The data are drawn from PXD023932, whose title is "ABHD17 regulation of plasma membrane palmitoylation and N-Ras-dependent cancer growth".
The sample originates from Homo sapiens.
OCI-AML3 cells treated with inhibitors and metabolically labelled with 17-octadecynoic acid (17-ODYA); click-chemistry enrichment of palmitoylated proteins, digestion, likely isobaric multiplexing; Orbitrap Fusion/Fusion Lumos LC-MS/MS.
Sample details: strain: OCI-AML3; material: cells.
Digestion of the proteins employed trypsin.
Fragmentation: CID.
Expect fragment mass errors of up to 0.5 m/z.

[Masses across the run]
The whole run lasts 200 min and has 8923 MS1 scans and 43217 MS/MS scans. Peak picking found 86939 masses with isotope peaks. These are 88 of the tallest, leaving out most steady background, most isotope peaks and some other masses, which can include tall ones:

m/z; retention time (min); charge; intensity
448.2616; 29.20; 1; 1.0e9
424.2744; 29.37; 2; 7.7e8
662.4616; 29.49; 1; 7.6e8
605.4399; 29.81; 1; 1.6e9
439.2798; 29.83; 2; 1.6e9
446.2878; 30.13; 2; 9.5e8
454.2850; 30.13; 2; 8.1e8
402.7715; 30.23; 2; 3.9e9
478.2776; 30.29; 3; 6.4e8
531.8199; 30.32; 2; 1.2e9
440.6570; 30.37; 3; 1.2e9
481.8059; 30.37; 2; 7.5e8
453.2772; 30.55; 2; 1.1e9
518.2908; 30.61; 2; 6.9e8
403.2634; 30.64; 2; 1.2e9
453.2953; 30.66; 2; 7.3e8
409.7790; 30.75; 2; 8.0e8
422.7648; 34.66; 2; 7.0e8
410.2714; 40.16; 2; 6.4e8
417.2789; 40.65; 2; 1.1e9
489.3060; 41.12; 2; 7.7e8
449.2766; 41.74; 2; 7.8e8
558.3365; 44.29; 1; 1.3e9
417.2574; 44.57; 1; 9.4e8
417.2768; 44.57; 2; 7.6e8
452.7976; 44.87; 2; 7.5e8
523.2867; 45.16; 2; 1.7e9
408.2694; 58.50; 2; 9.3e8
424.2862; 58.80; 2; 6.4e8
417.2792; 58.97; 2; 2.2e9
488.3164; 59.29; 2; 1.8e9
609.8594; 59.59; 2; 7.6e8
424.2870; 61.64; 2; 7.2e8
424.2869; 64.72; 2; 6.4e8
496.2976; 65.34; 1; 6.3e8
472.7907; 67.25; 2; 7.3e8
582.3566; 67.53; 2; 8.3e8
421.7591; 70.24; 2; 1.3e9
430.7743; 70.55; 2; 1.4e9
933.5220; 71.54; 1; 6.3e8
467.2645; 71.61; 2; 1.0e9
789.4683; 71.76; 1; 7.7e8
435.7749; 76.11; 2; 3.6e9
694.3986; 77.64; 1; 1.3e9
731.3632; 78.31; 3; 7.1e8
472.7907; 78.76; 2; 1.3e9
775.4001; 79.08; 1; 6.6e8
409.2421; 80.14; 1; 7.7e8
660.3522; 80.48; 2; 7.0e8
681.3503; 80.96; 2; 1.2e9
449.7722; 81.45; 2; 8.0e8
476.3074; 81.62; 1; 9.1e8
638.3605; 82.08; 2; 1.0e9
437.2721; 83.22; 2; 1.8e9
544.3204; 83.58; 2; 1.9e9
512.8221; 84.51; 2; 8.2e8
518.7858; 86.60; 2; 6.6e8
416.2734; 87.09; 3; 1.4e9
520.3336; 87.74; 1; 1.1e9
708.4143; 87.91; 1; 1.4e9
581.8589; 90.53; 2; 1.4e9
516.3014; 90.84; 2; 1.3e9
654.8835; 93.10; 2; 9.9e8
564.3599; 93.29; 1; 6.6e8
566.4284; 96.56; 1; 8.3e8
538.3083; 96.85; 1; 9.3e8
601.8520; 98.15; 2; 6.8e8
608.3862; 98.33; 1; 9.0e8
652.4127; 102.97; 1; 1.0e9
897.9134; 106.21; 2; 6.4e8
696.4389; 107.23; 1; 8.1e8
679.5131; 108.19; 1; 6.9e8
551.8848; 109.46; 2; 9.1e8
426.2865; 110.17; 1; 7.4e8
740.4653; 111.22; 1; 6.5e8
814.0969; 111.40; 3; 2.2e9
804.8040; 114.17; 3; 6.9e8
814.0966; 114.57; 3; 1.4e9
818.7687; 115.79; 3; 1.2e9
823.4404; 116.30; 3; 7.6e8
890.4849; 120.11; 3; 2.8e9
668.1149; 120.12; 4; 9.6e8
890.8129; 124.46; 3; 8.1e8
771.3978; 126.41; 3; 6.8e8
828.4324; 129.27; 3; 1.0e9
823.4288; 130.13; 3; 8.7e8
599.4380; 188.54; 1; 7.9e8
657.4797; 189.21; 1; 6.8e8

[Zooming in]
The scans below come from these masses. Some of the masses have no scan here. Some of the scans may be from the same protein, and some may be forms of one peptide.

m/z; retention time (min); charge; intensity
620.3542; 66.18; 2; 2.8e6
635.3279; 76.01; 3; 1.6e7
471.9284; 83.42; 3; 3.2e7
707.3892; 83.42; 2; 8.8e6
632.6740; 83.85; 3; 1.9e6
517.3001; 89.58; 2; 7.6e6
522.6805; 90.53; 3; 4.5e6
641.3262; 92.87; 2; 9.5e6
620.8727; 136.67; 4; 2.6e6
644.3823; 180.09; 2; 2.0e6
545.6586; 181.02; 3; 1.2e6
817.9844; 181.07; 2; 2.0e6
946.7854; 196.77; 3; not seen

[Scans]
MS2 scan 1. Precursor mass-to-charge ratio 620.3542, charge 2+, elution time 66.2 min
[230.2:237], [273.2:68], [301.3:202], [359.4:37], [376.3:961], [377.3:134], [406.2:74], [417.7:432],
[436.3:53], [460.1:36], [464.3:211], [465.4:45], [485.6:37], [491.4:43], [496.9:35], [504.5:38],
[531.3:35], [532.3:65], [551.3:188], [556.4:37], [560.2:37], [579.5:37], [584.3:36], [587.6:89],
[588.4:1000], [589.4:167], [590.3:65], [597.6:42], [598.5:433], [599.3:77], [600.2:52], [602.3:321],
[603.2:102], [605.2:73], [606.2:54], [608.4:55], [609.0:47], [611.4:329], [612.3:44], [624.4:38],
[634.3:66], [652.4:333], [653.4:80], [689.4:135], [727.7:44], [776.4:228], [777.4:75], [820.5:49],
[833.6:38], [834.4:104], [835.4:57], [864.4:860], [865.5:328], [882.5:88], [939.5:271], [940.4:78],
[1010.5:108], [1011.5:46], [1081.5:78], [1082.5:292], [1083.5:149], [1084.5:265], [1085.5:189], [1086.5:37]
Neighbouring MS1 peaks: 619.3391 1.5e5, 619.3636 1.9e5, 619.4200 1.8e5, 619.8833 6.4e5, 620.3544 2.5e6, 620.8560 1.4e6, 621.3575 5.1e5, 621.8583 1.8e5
Assignment: (tmt)-AYSTPDK(tmt)
Posterior probability: 99%
Protein: Calcium uptake protein 1, mitochondrial (MICU1, Q9BPX6)
What each peak is:
588.4  y(3)
376.3  y(1)
864.4  b(6)
652.4  b(4)
611.4  precursor-18^2
865.5  b(6) iso1
939.5  y(6)
776.4  y(5)
464.3  b(2)
301.3  b(1)
551.3  b(3)
589.4  y(3) iso1
689.4  y(4)
377.3  y(1) iso1
653.4  b(4) iso1
940.4  y(6) iso1
777.4  y(5) iso1
273.2  a(1)
634.3  b(4)-18
436.3  a(2)
465.4  b(2) iso1
491.4  y(2)
624.4  a(4)
359.4  y(1)-17

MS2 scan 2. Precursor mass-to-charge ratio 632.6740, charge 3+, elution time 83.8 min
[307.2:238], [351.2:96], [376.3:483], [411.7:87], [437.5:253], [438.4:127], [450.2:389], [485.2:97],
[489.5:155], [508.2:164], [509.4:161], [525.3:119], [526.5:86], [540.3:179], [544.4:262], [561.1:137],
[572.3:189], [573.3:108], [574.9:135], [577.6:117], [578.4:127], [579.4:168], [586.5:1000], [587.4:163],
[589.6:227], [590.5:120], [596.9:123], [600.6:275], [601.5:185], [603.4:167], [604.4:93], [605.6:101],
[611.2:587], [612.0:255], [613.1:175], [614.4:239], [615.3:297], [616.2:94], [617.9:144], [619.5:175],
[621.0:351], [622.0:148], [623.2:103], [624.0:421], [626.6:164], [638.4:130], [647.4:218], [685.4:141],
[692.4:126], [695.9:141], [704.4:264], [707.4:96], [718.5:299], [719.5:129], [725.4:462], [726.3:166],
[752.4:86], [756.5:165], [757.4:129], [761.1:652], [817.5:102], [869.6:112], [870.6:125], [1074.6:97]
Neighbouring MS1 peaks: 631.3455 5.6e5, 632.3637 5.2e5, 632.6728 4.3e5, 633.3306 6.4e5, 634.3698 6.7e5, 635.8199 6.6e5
Assignment: (tmt)-AHAESPPC(cam)VDNLK(tmt)
Posterior probability: 99%
Protein: Calcium uptake protein 1, mitochondrial (MICU1, Q9BPX6)
What each peak is:
586.5  y(8)^2
761.1  b(12)^2
376.3  y(1)
725.4  b(5)
621.0  y(9)-18^2
718.5  y(4)
704.4  b(11)^2
647.4  b(10)^2
540.3  b(8)^2
603.4  y(3)
726.3  b(5) iso1
489.5  y(2) or y(6)^2
638.4  b(4)
719.5  y(4) iso1
817.5  y(5)
1074.6  y(7)
707.4  b(5)-18
411.7  b(6)^2

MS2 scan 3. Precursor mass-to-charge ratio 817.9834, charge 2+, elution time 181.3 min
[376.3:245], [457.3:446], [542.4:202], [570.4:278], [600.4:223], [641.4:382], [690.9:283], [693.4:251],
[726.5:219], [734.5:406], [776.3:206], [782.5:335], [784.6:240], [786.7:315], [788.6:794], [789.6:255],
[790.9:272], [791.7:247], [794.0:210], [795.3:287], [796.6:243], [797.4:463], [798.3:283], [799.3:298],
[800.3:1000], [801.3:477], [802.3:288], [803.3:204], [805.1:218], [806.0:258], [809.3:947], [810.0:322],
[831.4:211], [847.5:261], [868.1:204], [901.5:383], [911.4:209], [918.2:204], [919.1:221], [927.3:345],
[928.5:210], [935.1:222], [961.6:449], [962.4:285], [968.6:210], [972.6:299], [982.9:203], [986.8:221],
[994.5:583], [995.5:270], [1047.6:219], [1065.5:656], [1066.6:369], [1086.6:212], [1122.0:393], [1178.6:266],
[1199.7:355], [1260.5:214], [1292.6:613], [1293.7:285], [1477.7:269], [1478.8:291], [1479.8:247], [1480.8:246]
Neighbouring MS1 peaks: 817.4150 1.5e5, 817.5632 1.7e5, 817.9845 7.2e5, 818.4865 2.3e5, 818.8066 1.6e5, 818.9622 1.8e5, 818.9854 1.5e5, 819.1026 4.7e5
Assignment: (tmt)-LNLAFIANLFNR
Posterior probability: 99%
Protein: Plastin-2 (LCP1, P13796)
What each peak is:
809.3  precursor-18^2
788.6  b(5)
1065.5  y(9)
1292.6  y(11)
994.5  y(8)
457.3  b(2)
734.5  y(6)
901.5  b(6)
641.4  b(4)
1066.6  y(9) iso1
1199.7  b(9)
972.6  b(7)
1293.7  y(11) iso1
570.4  b(3)
995.5  y(8) iso1
1178.6  y(10)
847.5  y(7)
789.6  b(5) iso1
1086.6  b(8)
542.4  a(3)

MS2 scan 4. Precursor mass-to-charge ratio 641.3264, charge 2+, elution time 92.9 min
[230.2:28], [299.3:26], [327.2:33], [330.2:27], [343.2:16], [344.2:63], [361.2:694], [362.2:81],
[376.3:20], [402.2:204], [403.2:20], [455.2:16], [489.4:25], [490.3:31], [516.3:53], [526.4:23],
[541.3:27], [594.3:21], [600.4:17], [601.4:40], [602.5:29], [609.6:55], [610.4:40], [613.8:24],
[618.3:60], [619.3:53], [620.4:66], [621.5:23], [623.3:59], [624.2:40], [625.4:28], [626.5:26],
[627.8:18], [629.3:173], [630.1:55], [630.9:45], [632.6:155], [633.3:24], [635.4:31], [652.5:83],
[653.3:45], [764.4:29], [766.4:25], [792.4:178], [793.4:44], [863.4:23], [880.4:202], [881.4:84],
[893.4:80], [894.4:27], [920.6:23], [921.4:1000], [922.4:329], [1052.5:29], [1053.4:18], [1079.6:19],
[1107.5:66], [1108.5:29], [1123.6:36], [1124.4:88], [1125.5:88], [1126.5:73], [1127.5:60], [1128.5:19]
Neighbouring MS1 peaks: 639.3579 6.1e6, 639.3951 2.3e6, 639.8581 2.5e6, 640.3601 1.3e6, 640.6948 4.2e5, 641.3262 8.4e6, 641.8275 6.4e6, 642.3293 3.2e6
Assignment: (tmt)-GDNIYEWR
Posterior probability: 99%
Protein: Ubiquitin-conjugating enzyme E2 E1 (UBE2E1, P51965) (or a close relative)
What each peak is:
921.4  b(6)
361.2  y(2)
922.4  b(6) iso1
402.2  b(2)
880.4  y(6)
792.4  b(5)
629.3  b(4)
632.6  precursor-18^2
881.4  y(6) iso1
362.2  y(2) iso1
893.4  a(6)
1107.5  b(7)
344.2  y(2)-17
516.3  b(3)
793.4  b(5) iso1
327.2  y(4)^2
490.3  y(3)
1108.5  b(7) iso1
764.4  a(5)
766.4  y(5)
863.4  y(6)-17
403.2  b(2) iso1
343.2  y(2)-18

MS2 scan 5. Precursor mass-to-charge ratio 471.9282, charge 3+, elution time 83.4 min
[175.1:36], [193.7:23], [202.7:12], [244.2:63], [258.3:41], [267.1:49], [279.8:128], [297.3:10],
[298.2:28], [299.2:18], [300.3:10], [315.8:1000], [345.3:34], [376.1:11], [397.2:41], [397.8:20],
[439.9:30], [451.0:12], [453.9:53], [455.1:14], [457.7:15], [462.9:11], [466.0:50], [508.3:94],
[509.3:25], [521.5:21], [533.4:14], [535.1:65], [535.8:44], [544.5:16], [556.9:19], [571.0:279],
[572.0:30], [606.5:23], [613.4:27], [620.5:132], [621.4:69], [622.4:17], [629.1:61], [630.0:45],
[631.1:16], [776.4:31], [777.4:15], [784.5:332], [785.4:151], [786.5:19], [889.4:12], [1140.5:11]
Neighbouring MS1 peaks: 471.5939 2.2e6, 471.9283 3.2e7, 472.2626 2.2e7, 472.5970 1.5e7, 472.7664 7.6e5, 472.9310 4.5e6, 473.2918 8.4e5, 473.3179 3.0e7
Assignment: (tmt)-REDYLYAVR
Posterior probability: 99%
Protein: NADH dehydrogenase [ubiquinone] 1 subunit C2 (NDUFC2, O95298) (or a close relative)
What each peak is:
315.8  b(3)^2
784.5  y(6)
571.0  b(7)^2
785.4  y(6) iso1
620.5  b(8)^2
508.3  y(4)
453.9  b(5)^2
466.0  precursor-18^3
397.2  b(4)^2
258.3  b(2)^2
175.1  y(1)
345.3  y(3)
776.4  b(4)-17
613.4  b(3)-17
509.3  y(4) iso1
193.7  b(1)^2
777.4  b(4)-17 iso1

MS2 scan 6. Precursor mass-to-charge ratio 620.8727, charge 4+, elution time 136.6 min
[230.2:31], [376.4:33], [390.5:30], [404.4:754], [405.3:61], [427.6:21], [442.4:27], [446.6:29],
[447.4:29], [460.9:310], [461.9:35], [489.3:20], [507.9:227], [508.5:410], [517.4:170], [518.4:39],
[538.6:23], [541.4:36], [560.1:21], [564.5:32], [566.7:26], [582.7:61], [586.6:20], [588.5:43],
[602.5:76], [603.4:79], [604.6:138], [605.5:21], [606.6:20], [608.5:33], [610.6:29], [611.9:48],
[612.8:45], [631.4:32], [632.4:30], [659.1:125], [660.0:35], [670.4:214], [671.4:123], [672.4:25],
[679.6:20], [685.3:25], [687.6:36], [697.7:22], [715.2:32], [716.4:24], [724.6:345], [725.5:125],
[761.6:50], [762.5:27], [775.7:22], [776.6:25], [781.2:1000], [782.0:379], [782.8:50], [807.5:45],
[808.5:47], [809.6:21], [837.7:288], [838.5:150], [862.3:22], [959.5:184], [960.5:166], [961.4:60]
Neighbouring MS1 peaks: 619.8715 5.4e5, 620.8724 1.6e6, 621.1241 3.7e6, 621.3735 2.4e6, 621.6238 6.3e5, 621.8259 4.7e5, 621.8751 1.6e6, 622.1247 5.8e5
Assignment: (tmt)-IVVEHIIMK(tmt)PAC(cam)PLFVR
Posterior probability: 99%
Protein: Transmembrane protein 33 (TMEM33, P57088)
What each peak is:
781.2  y(11)^2
404.4  b(5)^2
724.6  y(10)^2
460.9  b(6)^2
837.7  y(12)^2
670.4  b(4)
959.5  y(8)
517.4  b(7)^2 or y(4)-17
604.6  y(13)^3
659.1  y(9)^2
671.4  b(4) iso1
761.6  b(9)^2
807.5  b(5)
541.4  b(3)
631.4  y(5)
442.4  b(2)
862.3  y(7)

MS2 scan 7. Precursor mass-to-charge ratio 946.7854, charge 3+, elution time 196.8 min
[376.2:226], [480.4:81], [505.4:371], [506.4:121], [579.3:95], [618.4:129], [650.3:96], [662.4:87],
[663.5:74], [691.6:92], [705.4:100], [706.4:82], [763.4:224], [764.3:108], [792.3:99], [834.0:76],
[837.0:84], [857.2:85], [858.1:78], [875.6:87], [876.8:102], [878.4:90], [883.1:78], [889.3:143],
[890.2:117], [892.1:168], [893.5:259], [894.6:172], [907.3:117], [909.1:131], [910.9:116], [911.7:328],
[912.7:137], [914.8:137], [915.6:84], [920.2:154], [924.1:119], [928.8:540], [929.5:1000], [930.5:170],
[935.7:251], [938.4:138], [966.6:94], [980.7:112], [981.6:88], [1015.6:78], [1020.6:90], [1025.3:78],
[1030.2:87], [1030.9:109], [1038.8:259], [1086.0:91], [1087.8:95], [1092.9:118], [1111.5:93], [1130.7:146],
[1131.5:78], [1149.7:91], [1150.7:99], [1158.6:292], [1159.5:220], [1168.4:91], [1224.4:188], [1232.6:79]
Assignment: (tmt)-SDDDSRASTSSSSSSSSNQQTEK(tmt) picked at isotope +2
Posterior probability: 25%
Protein: Ubiquitin-conjugating enzyme E2 E1 (UBE2E1, P51965), if the peptide is right
What each peak is:
505.4  y(2)
376.2  y(1)
506.4  y(2) iso1
1150.7  y(8)
966.6  y(17)^2
878.4  b(16)-18^2 or y(15)-18^2
662.4  b(4)
837.0  y(14)^2

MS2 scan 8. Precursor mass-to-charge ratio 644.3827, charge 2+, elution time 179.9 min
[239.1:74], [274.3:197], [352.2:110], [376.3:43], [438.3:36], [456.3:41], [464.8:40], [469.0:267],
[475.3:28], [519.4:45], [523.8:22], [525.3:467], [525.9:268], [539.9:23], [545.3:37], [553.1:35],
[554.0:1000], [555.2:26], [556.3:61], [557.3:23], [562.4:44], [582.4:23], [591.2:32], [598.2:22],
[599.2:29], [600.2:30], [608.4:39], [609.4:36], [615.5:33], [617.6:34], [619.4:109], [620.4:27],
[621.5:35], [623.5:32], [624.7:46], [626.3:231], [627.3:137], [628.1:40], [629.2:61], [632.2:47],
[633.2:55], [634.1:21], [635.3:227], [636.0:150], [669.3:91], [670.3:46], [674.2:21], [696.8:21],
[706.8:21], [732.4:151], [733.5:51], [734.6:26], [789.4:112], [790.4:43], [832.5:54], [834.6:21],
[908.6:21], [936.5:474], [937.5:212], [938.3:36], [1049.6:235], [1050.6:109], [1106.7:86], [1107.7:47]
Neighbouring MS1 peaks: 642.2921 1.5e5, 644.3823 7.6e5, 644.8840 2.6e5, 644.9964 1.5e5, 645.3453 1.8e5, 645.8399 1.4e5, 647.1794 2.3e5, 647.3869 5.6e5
Assignment: (tmt)-LLYIGFLGY
Posterior probability: 99%
Protein: NADH dehydrogenase [ubiquinone] 1 subunit C2 (NDUFC2, O95298) (or a close relative)
What each peak is:
936.5  b(6)
1049.6  b(7)
635.3  precursor-18^2
937.5  b(6) iso1
732.4  b(4)
789.4  b(5)
352.2  y(3)
1050.6  b(7) iso1
619.4  b(3)
669.3  y(6)
1106.7  b(8)
239.1  y(2)
556.3  y(5)
832.5  y(7)
733.5  b(4) iso1
1107.7  b(8) iso1
670.3  y(6) iso1
790.4  b(5) iso1
456.3  b(2)
438.3  b(2)-18
620.4  b(3) iso1
557.3  y(5) iso1
908.6  a(6)

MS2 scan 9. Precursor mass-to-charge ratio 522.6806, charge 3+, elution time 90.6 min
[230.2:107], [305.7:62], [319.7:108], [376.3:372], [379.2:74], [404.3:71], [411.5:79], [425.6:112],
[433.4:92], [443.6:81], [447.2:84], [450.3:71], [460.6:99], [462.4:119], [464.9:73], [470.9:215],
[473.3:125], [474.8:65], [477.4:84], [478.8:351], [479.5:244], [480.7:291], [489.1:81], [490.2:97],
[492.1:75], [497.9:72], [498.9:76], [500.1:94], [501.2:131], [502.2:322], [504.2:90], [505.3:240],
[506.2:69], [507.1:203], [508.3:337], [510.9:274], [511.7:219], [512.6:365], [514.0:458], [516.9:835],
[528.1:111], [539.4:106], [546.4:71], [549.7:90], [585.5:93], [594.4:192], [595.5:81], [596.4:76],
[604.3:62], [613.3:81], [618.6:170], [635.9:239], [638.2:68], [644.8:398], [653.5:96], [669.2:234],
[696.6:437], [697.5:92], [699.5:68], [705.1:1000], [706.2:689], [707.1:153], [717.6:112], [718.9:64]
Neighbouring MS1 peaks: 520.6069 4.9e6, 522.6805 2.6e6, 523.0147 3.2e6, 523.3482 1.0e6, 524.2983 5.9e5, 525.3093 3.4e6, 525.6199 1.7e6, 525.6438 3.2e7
Assignment: (tmt)-THAVLVALK(tmt)R
Posterior probability: 98%
Protein: Proteasome subunit alpha type-1 (PSMA1, P25786)
What each peak is:
516.9  precursor-18^3
696.6  b(9)^2
376.3  b(5)^2
618.6  y(9)^2
319.7  b(4)^2
539.4  b(3)
450.3  b(2)-18
699.5  y(4)-17
638.2  b(4)

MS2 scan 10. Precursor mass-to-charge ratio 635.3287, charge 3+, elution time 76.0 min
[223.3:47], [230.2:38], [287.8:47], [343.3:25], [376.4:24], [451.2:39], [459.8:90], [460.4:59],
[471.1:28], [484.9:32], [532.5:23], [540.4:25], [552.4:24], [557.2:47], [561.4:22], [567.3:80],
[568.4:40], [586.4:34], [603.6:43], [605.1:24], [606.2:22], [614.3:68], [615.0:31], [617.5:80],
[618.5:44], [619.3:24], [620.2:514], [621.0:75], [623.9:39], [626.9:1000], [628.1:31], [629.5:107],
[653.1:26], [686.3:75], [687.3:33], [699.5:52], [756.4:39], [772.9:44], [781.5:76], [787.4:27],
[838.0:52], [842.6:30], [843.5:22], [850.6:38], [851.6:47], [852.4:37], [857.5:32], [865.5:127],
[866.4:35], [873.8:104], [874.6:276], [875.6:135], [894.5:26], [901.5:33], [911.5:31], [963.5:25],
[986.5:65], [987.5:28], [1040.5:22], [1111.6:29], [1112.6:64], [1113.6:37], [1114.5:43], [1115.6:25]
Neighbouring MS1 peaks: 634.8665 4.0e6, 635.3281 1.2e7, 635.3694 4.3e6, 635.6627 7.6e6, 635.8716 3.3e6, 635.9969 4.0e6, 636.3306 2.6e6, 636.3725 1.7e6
Assignment: (tmt)-LQS(fo)IGTENTEENRR
Posterior probability: 90%
Protein: Fructose-bisphosphate aldolase A (ALDOA, P04075)
What each peak is:
865.5  b(13)^2
629.5  precursor-18^3
459.8  y(7)^2
781.5  y(13)^2
986.5  b(7)
699.5  b(4)
756.4  b(5)
586.4  b(3)
857.5  b(6)
987.5  b(7) iso1
343.3  b(1)

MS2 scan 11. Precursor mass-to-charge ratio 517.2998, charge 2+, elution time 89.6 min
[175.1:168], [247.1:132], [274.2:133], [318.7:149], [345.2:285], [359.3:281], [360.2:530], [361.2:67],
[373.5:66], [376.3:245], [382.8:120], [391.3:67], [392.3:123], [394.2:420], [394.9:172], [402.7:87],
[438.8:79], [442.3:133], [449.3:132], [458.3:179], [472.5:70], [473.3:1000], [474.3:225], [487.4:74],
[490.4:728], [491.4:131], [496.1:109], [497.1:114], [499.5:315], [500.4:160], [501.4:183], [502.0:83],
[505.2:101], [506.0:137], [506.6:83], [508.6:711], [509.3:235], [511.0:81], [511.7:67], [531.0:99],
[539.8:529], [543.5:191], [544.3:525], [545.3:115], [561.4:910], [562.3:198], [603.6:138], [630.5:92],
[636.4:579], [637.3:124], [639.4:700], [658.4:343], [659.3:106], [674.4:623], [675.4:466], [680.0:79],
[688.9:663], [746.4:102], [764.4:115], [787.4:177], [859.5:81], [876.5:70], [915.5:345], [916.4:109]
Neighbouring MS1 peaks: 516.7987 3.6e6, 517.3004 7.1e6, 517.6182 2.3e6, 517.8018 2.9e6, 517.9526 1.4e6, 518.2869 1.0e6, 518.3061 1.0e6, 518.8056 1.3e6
Assignment: DMLLANK(tmt)
Posterior probability: 98%
Protein: Large ribosomal subunit protein uL10 (RPLP0, P05388) (or a close relative)
What each peak is:
473.3  b(4)
561.4  y(3)
490.4  y(2)
508.6  precursor-18^2
674.4  y(4)
360.2  b(3)
544.3  b(5)
394.2  y(5)^2
658.4  b(6)
359.3  y(1)-17
376.3  y(1)
474.3  b(4) iso1
562.3  y(3) iso1
543.5  y(3)-18
787.4  y(5)
247.1  b(2)
491.4  y(2) iso1
545.3  b(5) iso1
659.3  b(6) iso1
361.2  b(3) iso1

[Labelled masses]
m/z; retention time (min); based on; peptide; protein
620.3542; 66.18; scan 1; (tmt)-AYSTPDK(tmt); MICU1
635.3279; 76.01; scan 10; (tmt)-LQS(fo)IGTENTEENRR; ALDOA
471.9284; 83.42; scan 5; (tmt)-REDYLYAVR; NDUFC2 (or a close relative)
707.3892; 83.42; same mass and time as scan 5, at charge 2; (tmt)-REDYLYAVR; NDUFC2 (or a close relative)
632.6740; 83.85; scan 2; (tmt)-AHAESPPC(cam)VDNLK(tmt); MICU1
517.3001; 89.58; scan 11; DMLLANK(tmt); RPLP0 (or a close relative)
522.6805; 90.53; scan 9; (tmt)-THAVLVALK(tmt)R; PSMA1
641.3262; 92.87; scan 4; (tmt)-GDNIYEWR; UBE2E1 (or a close relative)
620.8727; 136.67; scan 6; (tmt)-IVVEHIIMK(tmt)PAC(cam)PLFVR; TMEM33
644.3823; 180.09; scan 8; (tmt)-LLYIGFLGY; NDUFC2 (or a close relative)
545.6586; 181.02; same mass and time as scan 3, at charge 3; (tmt)-LNLAFIANLFNR; LCP1
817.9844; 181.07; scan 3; (tmt)-LNLAFIANLFNR; LCP1
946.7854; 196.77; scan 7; (tmt)-SDDDSRASTSSSSSSSSNQQTEK(tmt) picked at isotope +2 (only a guess); UBE2E1, if the peptide is right

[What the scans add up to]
- Scans 1 and 2: 2 peptides of Calcium uptake protein 1, mitochondrial (MICU1, Q9BPX6). These scans cover residues 55-67 and 120-126 of its 476 residues.
- Scans 5 and 8: 2 peptides of NADH dehydrogenase [ubiquinone] 1 subunit C2 (NDUFC2, O95298). These scans cover residues 30-38 and 77-85 of its 119 residues. Each could also come from a close relative.